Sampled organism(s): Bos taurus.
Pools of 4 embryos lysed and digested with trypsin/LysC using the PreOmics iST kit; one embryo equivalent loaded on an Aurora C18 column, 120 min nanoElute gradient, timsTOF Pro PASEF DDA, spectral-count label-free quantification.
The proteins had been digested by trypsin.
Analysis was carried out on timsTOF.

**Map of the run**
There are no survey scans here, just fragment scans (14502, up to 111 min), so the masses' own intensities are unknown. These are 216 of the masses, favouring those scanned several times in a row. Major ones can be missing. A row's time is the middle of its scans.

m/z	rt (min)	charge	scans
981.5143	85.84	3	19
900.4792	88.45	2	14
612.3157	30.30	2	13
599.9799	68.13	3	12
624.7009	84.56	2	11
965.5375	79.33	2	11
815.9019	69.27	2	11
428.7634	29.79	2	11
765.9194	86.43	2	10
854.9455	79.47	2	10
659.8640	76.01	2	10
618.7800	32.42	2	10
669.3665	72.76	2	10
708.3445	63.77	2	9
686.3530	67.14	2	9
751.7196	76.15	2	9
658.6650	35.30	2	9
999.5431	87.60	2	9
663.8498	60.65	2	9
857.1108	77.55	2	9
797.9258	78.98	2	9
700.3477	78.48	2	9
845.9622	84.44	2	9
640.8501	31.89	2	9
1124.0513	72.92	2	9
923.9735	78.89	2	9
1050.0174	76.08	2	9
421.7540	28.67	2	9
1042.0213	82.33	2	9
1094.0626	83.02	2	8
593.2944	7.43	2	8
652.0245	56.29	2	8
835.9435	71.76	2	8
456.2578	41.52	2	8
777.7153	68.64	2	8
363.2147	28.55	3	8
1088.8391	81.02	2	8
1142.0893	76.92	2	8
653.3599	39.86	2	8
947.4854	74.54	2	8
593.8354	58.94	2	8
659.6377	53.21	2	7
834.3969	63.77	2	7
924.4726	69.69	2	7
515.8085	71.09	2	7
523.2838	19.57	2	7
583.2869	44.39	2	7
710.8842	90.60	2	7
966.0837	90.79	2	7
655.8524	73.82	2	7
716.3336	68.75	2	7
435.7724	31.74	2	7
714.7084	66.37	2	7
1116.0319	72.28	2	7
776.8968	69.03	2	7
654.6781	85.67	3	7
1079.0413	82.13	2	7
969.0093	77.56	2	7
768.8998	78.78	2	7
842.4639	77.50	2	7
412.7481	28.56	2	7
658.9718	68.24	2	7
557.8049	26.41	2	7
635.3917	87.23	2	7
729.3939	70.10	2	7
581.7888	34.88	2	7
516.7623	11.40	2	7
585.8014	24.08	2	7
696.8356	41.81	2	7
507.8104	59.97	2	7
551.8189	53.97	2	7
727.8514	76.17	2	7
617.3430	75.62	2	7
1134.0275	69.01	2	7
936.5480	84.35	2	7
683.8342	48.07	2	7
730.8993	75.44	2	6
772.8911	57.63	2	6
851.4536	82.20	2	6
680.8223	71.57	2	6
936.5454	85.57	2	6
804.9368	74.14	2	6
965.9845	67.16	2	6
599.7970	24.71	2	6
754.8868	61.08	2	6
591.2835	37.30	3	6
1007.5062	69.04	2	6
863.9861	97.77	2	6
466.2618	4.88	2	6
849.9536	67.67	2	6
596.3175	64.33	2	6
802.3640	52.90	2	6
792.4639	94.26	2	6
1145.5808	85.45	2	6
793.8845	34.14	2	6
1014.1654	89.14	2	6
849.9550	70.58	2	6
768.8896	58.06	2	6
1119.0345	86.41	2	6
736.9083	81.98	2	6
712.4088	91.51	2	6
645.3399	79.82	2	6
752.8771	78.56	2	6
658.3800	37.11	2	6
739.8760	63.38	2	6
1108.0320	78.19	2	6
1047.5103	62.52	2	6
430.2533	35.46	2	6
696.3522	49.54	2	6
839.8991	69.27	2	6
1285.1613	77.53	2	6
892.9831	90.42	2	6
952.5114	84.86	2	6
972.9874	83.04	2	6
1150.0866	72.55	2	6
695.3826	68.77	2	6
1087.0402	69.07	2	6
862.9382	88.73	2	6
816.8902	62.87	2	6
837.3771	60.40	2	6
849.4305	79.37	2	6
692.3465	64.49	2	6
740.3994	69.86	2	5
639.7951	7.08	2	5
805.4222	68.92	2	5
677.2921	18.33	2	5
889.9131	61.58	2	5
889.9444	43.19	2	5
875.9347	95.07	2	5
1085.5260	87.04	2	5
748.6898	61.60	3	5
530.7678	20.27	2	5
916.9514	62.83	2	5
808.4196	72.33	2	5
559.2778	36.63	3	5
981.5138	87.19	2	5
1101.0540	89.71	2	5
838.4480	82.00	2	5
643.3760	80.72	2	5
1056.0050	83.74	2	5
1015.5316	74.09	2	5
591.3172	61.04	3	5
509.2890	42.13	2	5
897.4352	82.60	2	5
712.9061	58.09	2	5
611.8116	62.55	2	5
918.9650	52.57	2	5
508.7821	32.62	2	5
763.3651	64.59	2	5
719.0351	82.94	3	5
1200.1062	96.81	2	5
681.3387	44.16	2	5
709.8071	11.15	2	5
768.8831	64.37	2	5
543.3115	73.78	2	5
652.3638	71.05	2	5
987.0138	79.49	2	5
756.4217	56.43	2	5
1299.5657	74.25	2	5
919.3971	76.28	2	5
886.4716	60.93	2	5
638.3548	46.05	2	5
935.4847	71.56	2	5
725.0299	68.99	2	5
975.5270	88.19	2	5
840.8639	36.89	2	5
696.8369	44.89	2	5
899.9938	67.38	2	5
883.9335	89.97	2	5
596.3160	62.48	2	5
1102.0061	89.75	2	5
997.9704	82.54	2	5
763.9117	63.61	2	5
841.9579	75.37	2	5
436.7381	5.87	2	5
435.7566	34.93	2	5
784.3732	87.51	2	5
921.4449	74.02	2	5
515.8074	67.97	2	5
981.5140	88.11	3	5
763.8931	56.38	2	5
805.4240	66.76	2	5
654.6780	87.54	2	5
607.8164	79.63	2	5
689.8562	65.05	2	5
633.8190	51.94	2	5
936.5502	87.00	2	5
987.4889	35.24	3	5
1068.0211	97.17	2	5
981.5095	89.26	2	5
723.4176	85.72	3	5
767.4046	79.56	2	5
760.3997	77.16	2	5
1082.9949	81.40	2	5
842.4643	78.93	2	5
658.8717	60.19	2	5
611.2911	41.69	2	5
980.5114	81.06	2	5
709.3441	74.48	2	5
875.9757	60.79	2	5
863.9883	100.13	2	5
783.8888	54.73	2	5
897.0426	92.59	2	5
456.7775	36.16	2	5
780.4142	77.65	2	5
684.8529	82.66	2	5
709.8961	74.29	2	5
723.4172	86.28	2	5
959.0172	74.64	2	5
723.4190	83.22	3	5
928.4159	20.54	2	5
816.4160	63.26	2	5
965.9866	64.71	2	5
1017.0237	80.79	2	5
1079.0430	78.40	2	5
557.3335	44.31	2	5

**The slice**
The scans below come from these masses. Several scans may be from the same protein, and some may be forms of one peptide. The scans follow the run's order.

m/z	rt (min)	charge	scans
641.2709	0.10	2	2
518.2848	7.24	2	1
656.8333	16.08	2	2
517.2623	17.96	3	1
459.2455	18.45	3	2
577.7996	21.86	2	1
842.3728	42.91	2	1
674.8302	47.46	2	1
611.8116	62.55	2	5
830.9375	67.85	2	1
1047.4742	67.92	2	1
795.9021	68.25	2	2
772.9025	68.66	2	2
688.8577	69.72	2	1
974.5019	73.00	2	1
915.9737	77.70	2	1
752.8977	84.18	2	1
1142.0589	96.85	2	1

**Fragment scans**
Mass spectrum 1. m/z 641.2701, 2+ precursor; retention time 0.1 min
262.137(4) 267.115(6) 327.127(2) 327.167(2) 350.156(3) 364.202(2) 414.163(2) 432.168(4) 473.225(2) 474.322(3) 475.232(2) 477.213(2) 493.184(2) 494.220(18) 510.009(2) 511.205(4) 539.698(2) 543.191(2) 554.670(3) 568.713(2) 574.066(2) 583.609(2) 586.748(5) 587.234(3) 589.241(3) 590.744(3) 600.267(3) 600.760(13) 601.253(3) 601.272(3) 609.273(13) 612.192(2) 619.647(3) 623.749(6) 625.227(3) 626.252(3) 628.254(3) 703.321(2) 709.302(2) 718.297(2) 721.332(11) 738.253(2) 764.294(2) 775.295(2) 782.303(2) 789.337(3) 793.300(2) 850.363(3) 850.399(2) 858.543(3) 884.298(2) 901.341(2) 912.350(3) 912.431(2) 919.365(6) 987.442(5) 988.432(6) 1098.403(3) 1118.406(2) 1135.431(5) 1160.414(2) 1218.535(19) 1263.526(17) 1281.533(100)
Ions assigned: 262.137 [y2+] | 267.115 [a2+] | 414.163 [b3-H2O+] | 432.168 [b3+] | 494.220 [y8++] | 609.273 [parent-CH4SO++] | 626.252 [b5-CH4SO+] | 703.321 [y6-H2O+] | 721.332 [y6+] | 850.363 [y7+] | 901.341 [b7-H2O+] | 919.365 [b7+] | 987.442 [y8+] | 1118.406 [b9-NH3+] | 1135.431 [b9+] | 1281.533 [parent+]
Ranking: {"M[Oxidation]FHEETQTDK": 0.99}
From: C-1-tetrahydrofolate synthase, cytoplasmic (MTHFD1, A4FUD0)

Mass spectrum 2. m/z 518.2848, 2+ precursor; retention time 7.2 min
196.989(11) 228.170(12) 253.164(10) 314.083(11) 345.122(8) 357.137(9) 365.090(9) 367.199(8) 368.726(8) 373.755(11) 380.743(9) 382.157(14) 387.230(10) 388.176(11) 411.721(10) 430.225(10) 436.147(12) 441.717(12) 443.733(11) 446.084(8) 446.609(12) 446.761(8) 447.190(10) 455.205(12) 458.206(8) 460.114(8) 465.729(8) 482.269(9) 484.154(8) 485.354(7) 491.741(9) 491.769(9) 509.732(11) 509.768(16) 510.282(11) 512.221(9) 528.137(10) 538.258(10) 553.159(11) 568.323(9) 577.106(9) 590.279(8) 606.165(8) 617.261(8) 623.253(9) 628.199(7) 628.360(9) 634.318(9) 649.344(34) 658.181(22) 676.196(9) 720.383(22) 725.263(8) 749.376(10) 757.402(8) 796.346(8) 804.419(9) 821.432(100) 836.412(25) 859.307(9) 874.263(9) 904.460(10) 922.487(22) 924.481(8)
Ions assigned: 228.170 [y2-H2O+] | 387.230 [b4+] | 509.768 [parent-NH3++] | 649.344 [y6+] | 720.383 [y7+] | 804.419 [y8-NH3+] | 821.432 [y8+] | 904.460 [y9-H2O+] | 922.487 [y9+]
Ranking: {"LTTASQTSVK": 0.90}
From: Nucleolar protein 7 (NOL7, Q3SZ46)

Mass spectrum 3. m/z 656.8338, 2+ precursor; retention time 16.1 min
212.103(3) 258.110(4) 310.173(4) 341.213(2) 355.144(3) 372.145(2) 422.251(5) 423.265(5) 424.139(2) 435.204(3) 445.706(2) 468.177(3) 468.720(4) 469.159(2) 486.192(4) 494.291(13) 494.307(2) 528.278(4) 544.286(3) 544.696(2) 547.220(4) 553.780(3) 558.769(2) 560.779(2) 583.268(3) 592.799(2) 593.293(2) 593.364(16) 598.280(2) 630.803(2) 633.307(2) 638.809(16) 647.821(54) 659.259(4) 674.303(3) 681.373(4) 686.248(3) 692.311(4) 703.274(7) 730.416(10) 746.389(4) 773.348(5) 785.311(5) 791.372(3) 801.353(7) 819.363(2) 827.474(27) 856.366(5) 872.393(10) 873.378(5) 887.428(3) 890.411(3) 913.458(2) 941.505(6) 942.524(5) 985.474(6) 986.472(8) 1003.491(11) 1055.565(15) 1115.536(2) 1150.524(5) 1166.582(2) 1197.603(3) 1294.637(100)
Ions assigned: 212.103 [NP internal] | 258.110 [b2+] | 310.173 [y2+] | 372.145 [b3+] | 423.265 [y3+] | 445.706 [b8++] | 468.177 [b4-H2O+] | 469.159 [b4-NH3+] | 486.192 [b4+] | 494.291 [y4+] | 528.278 [y9++] | 592.799 [y10++] | 593.364 [y5+] | 647.821 [parent-H2O++] | 703.274 [b6-NH3+] | 730.416 [y6+] | 791.372 [a7+] | 801.353 [b7-H2O+] | 819.363 [b7+] | 827.474 [y7+] | 872.393 [b8-H2O+] | 873.378 [b8-NH3+] | 890.411 [b8+] | 941.505 [y8+] | 985.474 [b9-H2O+] | 986.472 [b9-NH3+] | 1003.491 [b9+] | 1055.565 [y9+] | 1166.582 [y10-H2O+]
Ranking: {"QENNPHVALYK": 0.99}
From: Hypoxia up-regulated protein 1 (HYOU1, A0A3Q1MJM1)

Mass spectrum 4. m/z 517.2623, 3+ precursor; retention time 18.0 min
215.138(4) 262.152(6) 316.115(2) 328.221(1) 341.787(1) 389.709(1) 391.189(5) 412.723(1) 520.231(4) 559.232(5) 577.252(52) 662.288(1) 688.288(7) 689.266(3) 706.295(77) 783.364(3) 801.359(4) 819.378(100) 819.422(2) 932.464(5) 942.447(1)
Ions assigned: 559.232 [b6+] | 688.288 [b7-H2O+] | 706.295 [b7+] | 819.378 [b8+] | 932.464 [b9+]
Ranking: {"EGDTVGFLLDLNEK": 0.50}
From: RSPRY1 protein (RSPRY1, A4IFG8), if the peptide is right

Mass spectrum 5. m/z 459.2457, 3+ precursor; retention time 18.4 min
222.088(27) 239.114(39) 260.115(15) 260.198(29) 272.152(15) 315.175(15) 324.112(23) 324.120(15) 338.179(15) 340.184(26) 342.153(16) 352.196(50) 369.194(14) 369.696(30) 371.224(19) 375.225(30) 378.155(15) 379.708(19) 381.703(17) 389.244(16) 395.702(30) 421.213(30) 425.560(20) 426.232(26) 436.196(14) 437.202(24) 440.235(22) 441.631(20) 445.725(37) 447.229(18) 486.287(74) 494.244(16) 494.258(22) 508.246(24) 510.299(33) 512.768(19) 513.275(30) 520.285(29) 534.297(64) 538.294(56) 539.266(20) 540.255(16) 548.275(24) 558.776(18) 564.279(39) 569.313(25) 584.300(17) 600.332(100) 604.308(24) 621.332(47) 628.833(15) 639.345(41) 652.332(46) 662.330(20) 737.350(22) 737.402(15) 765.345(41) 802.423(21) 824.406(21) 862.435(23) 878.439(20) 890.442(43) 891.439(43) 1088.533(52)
Ions assigned: 239.114 [b2+] | 260.198 [y2+] | 338.179 [HLS internal] | 340.184 [PEL internal] | 352.196 [b3+] | 369.194 [y6++] | 371.224 [y3-H2O+] | 379.708 [b7-H2O++] | 389.244 [y3+] | 421.213 [b4-H2O+] | 445.725 [b8++] | 486.287 [y4+] | 494.258 [b9++] | 512.768 [y9++] | 534.297 [b5-H2O+] | 558.776 [b10++] | 569.313 [y10++] | 600.332 [y5+] | 621.332 [b6-H2O+] | 628.833 [y11-H2O++] | 639.345 [b6+] | 737.402 [y6+] | 824.406 [y7+] | 890.442 [b8+] | 891.439 [b8+ isotope]
Ranking: {"THLSLSHNPELK": 0.99}
From: C-1-tetrahydrofolate synthase, cytoplasmic (MTHFD1, A4FUD0)

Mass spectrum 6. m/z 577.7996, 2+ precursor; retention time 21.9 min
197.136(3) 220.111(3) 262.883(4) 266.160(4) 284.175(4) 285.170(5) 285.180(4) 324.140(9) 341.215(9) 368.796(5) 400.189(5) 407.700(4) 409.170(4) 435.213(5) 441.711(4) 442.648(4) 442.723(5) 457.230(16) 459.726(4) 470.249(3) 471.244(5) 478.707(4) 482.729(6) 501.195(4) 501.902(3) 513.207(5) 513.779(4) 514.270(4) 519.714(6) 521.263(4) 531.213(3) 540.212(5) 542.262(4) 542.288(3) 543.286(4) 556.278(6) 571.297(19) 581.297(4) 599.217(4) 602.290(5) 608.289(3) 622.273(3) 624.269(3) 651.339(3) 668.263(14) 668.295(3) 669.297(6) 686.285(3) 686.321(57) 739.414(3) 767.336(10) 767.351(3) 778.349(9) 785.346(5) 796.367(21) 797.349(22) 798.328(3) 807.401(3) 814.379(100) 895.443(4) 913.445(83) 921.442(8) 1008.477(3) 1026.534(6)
Ions assigned: 266.160 [y2-H2O+] | 284.175 [y2+] | 341.215 [b4+] | 407.700 [y6++] | 457.230 [y7++] | 470.249 [y3+] | 513.779 [y8++] | 542.288 [y9++] | 571.297 [y4+] | 669.297 [y5-NH3+] | 686.321 [y5+] | 796.367 [y6-H2O+] | 797.349 [y6-NH3+] | 814.379 [y6+] | 895.443 [y7-H2O+] | 913.445 [y7+] | 1008.477 [b9+] | 1026.534 [y8+]
Ranking: {"AGIVQDTWHK": 0.99}
From: Ribosome binding protein 1 (RRBP1, F1MDC1)

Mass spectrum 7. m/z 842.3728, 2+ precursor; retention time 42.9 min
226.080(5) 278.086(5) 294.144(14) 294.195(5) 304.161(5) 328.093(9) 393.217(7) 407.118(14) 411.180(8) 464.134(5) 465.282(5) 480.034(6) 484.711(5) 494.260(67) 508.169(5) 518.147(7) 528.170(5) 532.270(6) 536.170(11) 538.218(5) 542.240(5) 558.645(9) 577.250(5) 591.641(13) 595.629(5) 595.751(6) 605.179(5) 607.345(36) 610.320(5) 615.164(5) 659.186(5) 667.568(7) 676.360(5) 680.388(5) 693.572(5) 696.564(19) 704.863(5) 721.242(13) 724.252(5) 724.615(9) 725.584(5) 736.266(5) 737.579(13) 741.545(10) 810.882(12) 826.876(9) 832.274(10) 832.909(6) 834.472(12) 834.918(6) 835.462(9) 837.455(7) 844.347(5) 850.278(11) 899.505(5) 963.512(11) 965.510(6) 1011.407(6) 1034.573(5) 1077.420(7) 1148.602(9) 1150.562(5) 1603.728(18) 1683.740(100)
Ions assigned: 294.144 [y2+] | 393.217 [y3+] | 407.118 [b4+] | 494.260 [y4+] | 508.169 [a5+] | 518.147 [b5-H2O+] | 536.170 [b5+] | 607.345 [y5+] | 721.242 [b7+] | 832.274 [b8-H2O+] | 834.472 [y7+] | 850.278 [b8+] | 963.512 [y8+] | 1034.573 [y9+] | 1077.420 [b10+] | 1148.602 [y10+] | 1683.740 [parent+]
Ranking: {"SGDM[Oxidation]ENAENILTVM[Oxidation]K": 0.99}
From: Leucine-rich PPR motif-containing protein, mitochondrial (LRPPRC, A0AAA9SR44)

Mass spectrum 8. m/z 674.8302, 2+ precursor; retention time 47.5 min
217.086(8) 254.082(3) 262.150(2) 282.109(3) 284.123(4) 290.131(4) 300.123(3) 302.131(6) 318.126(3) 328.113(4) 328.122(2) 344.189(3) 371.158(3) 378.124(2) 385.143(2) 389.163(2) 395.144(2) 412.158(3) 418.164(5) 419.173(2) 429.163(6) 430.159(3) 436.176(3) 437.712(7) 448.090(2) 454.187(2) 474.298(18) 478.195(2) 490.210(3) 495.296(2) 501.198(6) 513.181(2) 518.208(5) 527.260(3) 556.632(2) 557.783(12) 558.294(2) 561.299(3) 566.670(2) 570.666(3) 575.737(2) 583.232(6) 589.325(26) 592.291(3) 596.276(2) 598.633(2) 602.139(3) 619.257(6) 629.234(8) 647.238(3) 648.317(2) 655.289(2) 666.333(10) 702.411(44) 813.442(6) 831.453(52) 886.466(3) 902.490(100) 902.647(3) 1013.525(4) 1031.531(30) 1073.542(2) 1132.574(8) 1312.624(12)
Ions assigned: 217.086 [b2+] | 262.150 [y2+] | 284.123 [TEA-H2O internal] | 290.131 [a3+] | 300.123 [b3-H2O+] | 302.131 [TEA internal] | 318.126 [b3+] | 344.189 [y3-NH3+] | 429.163 [b4-H2O+] | 474.298 [y4+] | 490.210 [a5+] | 518.208 [b5+] | 557.783 [y10-H2O++] | 589.325 [y5+] | 619.257 [a6+] | 629.234 [b6-H2O+] | 647.238 [b6+] | 702.411 [y6+] | 813.442 [y7-H2O+] | 831.453 [y7+] | 902.490 [y8+] | 1013.525 [y9-H2O+] | 1031.531 [y9+] | 1132.574 [y10+]
Ranking: {"TDTEAELDLVSR": 0.99}
From: C-1-tetrahydrofolate synthase, cytoplasmic (MTHFD1, A4FUD0)

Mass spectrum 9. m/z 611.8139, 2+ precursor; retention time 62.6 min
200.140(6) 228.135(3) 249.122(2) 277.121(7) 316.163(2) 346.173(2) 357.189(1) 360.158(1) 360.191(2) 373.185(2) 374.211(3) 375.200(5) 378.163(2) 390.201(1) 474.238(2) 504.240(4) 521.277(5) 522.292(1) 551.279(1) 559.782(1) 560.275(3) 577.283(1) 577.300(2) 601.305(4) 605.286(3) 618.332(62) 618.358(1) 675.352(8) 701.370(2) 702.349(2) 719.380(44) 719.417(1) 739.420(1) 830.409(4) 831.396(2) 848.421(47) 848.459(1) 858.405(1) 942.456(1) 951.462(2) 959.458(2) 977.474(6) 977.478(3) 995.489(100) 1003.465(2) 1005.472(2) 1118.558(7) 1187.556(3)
Ions assigned: 200.140 [a2+] | 228.135 [b2+] | 346.173 [TPF internal] | 357.189 [b3-H2O+] | 360.191 [y6++] | 373.185 [PFQ internal] | 374.211 [y3+] | 375.200 [b3+] | 378.163 [FET internal] | 390.201 [IFE internal] | 504.240 [b4+] | 521.277 [y4+] | 601.305 [y5-NH3+] | 605.286 [b5+] | 618.332 [y5+] | 701.370 [y6-H2O+] | 702.349 [b6+] | 719.380 [y6+] | 830.409 [y7-H2O+] | 831.396 [b7-H2O+] | 848.421 [y7+] | 959.458 [b8-H2O+] | 977.474 [b8+] | 977.478 [y8-H2O+] | 995.489 [y8+]
Ranking: {"NIFETPFQAR": 0.99}
From: Lactadherin (MFGE8, Q95114)

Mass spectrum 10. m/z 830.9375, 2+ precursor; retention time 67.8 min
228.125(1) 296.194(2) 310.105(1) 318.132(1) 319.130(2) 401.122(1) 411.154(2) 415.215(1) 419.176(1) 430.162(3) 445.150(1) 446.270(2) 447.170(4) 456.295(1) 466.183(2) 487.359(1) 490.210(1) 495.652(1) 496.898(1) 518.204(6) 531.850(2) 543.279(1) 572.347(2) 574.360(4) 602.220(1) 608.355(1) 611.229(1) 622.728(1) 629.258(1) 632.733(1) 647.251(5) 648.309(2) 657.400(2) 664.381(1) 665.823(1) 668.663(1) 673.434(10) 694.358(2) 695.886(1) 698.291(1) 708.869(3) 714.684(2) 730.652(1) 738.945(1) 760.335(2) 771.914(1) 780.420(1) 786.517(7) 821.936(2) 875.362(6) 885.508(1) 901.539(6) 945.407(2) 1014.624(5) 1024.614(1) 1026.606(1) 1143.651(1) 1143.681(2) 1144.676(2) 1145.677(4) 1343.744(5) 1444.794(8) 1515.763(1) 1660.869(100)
Relative to scan 8, the neutral mass is about 312.21 Da heavier. Shared peaks include that scan's b3+, b5+ and b6+. Shifted by that mass: that scan's y2+ to 574.360 (y5+ here), y4+ to 786.517 (y7+ here), y5+ to 901.539 (y8+ here), y6+ to 1014.624 (y9+ here), y7+ to 1143.681 (y10+ here).
Ions assigned: 318.132 [b3+] | 415.215 [DLVS internal] | 419.176 [a4+] | 447.170 [b4+] | 456.295 [LVSR internal] | 490.210 [a5+] | 518.204 [b5+] | 572.347 [y10++] | 574.360 [y5+] | 647.251 [b6+] | 665.823 [b12++] | 673.434 [y6+] | 760.335 [b7+] | 771.914 [y14-NH3++] | 780.420 [y14++] | 786.517 [y7+] | 821.936 [parent-H2O++] | 875.362 [b8+] | 901.539 [y8+] | 1014.624 [y9+] | 1143.681 [y10+] | 1144.676 [y10+ isotope] | 1343.744 [y12+] | 1444.794 [y13+] | 1660.869 [parent+]
Ranking: {"TDTEAELDLVSRLAK": 0.99}
From: C-1-tetrahydrofolate synthase, cytoplasmic (MTHFD1, A4FUD0)

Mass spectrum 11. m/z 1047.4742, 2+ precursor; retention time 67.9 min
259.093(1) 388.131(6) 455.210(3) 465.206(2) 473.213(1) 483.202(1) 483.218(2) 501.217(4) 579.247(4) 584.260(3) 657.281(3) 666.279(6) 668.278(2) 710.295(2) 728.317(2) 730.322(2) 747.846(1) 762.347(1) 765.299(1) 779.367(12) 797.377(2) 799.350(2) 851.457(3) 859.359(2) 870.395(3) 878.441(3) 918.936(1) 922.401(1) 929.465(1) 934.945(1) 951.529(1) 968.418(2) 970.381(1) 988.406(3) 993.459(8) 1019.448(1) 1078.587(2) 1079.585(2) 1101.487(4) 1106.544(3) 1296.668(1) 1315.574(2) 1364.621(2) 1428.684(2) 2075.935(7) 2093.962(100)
Ions assigned: 259.093 [b2+] | 388.131 [b3+] | 465.206 [y4+] | 483.202 [b4-H2O+] | 501.217 [b4+] | 579.247 [y5+] | 584.260 [b5-H2O+] | 666.279 [y6+] | 730.322 [b6+] | 762.347 [y7-NH3+] | 779.367 [y7+] | 797.377 [y14++] | 859.359 [b7+] | 878.441 [y8+] | 970.381 [b8-H2O+] | 988.406 [b8+] | 993.459 [y9+] | 1101.487 [b9+] | 1106.544 [y10+] | 1315.574 [b11+] | 1364.621 [y12+] | 1428.684 [b12+]
Ranking: {"EEEITQEEIDVLSNAC[Carbamidomethyl]SK": 0.99}
From: Mitochondrial proton/calcium exchanger protein (LETM1, Q0VCA3)
Probable second peptide in the scan: NINADEAAAM[Oxidation]GAVYQAAALSK, charge 2, m/z 1048.00; its peaks: 657.281 [b6+] | 728.317 [b7+] | 799.350 [b8+] | 851.457 [y8+] | 870.395 [b9+] | 1078.587 [y11+]

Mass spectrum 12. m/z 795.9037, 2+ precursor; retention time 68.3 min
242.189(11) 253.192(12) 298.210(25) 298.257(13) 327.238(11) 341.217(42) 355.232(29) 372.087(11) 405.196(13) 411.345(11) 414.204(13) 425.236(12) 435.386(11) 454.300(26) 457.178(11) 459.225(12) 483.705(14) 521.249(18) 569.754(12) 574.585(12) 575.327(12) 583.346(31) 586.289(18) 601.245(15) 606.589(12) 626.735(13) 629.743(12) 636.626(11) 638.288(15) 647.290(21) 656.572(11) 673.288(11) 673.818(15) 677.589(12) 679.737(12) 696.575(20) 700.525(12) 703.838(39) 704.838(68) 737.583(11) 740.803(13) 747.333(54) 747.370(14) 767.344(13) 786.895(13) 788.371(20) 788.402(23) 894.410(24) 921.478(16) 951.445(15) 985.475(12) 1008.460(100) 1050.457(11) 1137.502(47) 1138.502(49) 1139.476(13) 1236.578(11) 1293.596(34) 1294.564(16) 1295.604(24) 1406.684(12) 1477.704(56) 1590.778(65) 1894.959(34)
Ions assigned: 298.210 [b3+] | 327.238 [a4+] | 341.217 [AIGV internal] | 355.232 [b4+] | 405.196 [y3+] | 454.300 [b5+] | 583.346 [b6+] | 638.288 [y12-H2O++] | 647.290 [y12++] | 703.838 [y13++] | 786.895 [parent-H2O++] | 894.410 [y7+] | 951.445 [y8+] | 1008.460 [y9+] | 1137.502 [y10+] | 1138.502 [y10+ isotope] | 1236.578 [y11+] | 1293.596 [y12+] | 1406.684 [y13+] | 1477.704 [y14+]
Ranking: {"LAIGVEGGFDLNEEK": 0.99}
From: Ubiquitin carboxyl-terminal hydrolase (USP5, F1N3P2)

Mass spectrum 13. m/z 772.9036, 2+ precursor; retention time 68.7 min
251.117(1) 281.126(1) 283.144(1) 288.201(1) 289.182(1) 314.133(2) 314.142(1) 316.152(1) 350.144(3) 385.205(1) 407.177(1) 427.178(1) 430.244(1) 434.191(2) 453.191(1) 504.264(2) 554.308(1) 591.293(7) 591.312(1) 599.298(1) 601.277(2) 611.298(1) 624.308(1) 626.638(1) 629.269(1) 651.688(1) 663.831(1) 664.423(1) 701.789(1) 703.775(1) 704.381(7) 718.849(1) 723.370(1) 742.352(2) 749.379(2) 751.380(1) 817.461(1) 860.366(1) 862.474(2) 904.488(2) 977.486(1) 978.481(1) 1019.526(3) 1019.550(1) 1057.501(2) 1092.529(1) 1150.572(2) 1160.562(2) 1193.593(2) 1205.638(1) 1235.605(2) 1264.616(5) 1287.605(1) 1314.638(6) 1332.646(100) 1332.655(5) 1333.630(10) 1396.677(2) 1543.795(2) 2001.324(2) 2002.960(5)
Ions assigned: 504.264 [y4+] | 591.293 [y5+] | 704.381 [y6+] | 723.370 [y13++] | 817.461 [y7+] | 904.488 [y8+] | 1019.526 [y9+] | 1235.605 [y11+] | 1314.638 [y12-H2O+] | 1332.655 [y12+]
Ranking: {"VIPSEDSLLSEVEK": 0.99}
From: phosphatidate phosphatase (LPIN2, A0A3Q1LV95)

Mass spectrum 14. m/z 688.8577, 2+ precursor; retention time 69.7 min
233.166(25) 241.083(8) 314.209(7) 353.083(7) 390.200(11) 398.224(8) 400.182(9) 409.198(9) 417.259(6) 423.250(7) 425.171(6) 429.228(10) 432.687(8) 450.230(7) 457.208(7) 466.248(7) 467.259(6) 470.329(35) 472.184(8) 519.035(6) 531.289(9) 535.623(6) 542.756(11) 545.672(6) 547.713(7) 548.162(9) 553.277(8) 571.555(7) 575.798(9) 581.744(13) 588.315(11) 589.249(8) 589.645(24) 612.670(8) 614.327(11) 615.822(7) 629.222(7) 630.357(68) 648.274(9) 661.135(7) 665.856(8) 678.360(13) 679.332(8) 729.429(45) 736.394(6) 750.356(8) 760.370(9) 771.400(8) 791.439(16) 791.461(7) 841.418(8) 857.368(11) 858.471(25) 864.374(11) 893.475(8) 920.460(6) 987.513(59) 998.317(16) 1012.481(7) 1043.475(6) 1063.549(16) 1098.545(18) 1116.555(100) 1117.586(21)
Ions assigned: 233.166 [a2+] | 390.200 [b3+] | 470.329 [y4+] | 630.357 [y5+] | 729.429 [y6+] | 858.471 [y7+] | 987.513 [y8+] | 1098.545 [y9-H2O+] | 1116.555 [y9+]
Ranking: {"FLEEEVC[Carbamidomethyl]PLLK": 0.90}

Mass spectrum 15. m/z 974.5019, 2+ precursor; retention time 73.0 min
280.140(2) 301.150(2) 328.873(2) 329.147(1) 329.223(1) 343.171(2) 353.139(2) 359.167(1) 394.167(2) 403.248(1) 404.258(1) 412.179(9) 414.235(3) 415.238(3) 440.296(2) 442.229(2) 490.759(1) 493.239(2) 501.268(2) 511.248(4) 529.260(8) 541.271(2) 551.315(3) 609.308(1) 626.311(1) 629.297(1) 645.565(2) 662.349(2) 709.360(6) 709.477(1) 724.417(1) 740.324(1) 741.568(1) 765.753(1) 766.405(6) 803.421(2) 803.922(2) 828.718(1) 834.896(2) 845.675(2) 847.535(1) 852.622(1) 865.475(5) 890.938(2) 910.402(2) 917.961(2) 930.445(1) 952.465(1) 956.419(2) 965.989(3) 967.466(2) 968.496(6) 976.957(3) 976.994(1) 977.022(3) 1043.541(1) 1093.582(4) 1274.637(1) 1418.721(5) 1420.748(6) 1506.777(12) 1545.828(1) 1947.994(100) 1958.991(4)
Ions assigned: 329.147 [GGDV internal] | 329.223 [y3-H2O+] | 414.235 [a5+] | 442.229 [b5+] | 490.759 [y9++] | 501.268 [a6+] | 511.248 [b6-H2O+] | 529.260 [b6+] | 551.315 [y5+] | 626.311 [b7+] | 662.349 [y6-NH3+] | 709.360 [b8-H2O+] | 766.405 [y7+] | 803.421 [y15++] | 803.922 [y15++ isotope] | 865.475 [y8+] | 917.961 [y18++] | 965.989 [parent-NH3++] | 968.496 [b10+] | 1093.582 [y10+] | 1506.777 [y14+] | 1947.994 [parent+]
Ranking: {"LGGDVSPTQIDVSQFGSLK": 0.99}
From: Microtubule associated protein 1B (MAP1B, A0A3Q1MTY6)

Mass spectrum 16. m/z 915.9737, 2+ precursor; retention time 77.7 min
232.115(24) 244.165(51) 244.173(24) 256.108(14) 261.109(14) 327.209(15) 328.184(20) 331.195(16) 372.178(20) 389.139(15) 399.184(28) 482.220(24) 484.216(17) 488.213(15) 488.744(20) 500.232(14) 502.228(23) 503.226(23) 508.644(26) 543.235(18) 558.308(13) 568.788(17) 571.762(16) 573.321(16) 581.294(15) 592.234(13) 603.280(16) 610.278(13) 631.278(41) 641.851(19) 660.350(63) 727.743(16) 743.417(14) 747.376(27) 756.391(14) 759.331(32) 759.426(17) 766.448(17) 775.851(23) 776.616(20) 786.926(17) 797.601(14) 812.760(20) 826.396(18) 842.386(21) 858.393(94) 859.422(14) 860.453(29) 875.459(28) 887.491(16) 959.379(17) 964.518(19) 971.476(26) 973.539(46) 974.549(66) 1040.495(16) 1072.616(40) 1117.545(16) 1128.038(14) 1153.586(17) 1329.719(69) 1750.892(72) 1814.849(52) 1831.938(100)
Ions assigned: 232.115 [a2+] | 244.165 [y2+] | 484.216 [b4-H2O+] | 500.232 [QLEE internal] | 502.228 [b4+] | 573.321 [y5+] | 603.280 [a5+] | 631.278 [b5+] | 660.350 [y6+] | 759.331 [b6+] | 759.426 [y7+] | 858.393 [b7+] | 860.453 [y8+] | 971.476 [b8+] | 973.539 [y9+] | 1072.616 [y10+] | 1153.586 [b10-H2O+] | 1329.719 [y12+]
Ranking: {"MQLEEQVLTVSSEIPK": 0.98}
From: RAD50-interacting protein 1 (RINT1, Q08DT8)

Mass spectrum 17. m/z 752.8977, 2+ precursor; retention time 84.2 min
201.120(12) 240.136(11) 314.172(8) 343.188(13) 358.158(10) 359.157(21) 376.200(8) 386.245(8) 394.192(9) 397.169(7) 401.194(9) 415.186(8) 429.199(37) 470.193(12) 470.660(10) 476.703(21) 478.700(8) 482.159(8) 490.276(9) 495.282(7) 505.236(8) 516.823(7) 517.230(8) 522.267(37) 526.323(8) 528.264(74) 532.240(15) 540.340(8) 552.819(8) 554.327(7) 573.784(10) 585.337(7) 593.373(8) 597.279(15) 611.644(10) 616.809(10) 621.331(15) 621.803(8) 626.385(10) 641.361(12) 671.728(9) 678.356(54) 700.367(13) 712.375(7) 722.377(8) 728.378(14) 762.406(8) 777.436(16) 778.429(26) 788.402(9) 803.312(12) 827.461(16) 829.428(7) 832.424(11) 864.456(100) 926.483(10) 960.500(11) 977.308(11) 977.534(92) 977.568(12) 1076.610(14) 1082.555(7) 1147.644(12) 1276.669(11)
Ions assigned: 201.120 [a2+] | 314.172 [LEA internal] | 358.158 [b3+] | 429.199 [b4+] | 505.236 [y4-NH3+] | 522.267 [y4+] | 528.264 [b5+] | 621.331 [y5+] | 641.361 [b6+] | 678.356 [y6+] | 728.378 [b7+] | 777.436 [y7+] | 827.461 [b8+] | 864.456 [y8+] | 960.500 [y9-NH3+] | 977.534 [y9+] | 1076.610 [y10+] | 1147.644 [y11+] | 1276.669 [y12+]
Ranking: {"DLEAVLSVGVFNNK": 0.99}
From: Torsin (TOR1B, F1MBM5)

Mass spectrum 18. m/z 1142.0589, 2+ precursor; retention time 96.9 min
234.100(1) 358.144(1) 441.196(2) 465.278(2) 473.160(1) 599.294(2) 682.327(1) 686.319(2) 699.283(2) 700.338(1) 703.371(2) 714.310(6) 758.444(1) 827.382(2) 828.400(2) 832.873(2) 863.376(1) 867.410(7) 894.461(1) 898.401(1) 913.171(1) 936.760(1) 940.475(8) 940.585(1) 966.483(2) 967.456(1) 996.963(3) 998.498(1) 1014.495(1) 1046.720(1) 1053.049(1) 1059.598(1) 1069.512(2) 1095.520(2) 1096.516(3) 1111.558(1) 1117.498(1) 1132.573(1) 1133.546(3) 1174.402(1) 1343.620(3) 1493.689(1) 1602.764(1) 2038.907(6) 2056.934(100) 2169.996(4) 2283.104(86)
Ions assigned: 358.144 [PEM internal] | 714.310 [PEMDQI internal] | 827.382 [b7+] | 867.410 [y7+] | 940.475 [b8+] | 966.483 [y8+] | 1069.512 [b9-H2O+] | 1095.520 [y9+] | 1096.516 [y9+ isotope] | 1132.573 [y10-CH4SO+] | 1133.546 [parent-NH3++] | 1343.620 [y11+] | 2038.907 [y17-H2O+] | 2056.934 [y17+] | 2169.996 [y18+] | 2283.104 [parent+]
Ranking: {"LIPEMDQIFTEVEM[Oxidation]TTLEK": 0.90}
From: Hypoxia up-regulated protein 1 (HYOU1, A0A3Q1MJM1)

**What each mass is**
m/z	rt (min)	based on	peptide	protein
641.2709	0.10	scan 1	M[Oxidation]FHEETQTDK	MTHFD1
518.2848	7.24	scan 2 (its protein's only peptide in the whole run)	LTTASQTSVK	NOL7 (rests on one peptide)
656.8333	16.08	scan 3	QENNPHVALYK	HYOU1
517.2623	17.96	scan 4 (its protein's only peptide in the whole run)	EGDTVGFLLDLNEK (only a guess)	RSPRY1, if the peptide is right (rests on one peptide)
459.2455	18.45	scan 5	THLSLSHNPELK	MTHFD1
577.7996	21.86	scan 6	AGIVQDTWHK	RRBP1
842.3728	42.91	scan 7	SGDM[Oxidation]ENAENILTVM[Oxidation]K	LRPPRC
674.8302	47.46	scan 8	TDTEAELDLVSR	MTHFD1
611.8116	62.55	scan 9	NIFETPFQAR	MFGE8
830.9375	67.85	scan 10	TDTEAELDLVSRLAK	MTHFD1
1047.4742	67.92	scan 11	EEEITQEEIDVLSNAC[Carbamidomethyl]SK	LETM1
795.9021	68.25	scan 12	LAIGVEGGFDLNEEK	USP5
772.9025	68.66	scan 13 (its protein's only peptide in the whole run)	VIPSEDSLLSEVEK	LPIN2 (rests on one peptide)
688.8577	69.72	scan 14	FLEEEVC[Carbamidomethyl]PLLK	-
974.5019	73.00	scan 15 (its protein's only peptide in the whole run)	LGGDVSPTQIDVSQFGSLK	MAP1B (rests on one peptide)
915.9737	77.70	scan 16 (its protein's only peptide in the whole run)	MQLEEQVLTVSSEIPK	RINT1 (rests on one peptide)
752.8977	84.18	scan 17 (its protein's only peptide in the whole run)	DLEAVLSVGVFNNK	TOR1B (rests on one peptide)
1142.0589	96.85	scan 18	LIPEMDQIFTEVEM[Oxidation]TTLEK	HYOU1

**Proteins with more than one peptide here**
- Scans 1, 5, 8 and 10: 4 peptides of C-1-tetrahydrofolate synthase, cytoplasmic (MTHFD1, A4FUD0). These scans cover residues 464-473, 761-775 and 867-878 of its 935 residues.
- Scans 3 and 18: 2 peptides of Hypoxia up-regulated protein 1 (HYOU1, A0A3Q1MJM1). These scans cover residues 154-164 and 888-906 of its 1049 residues.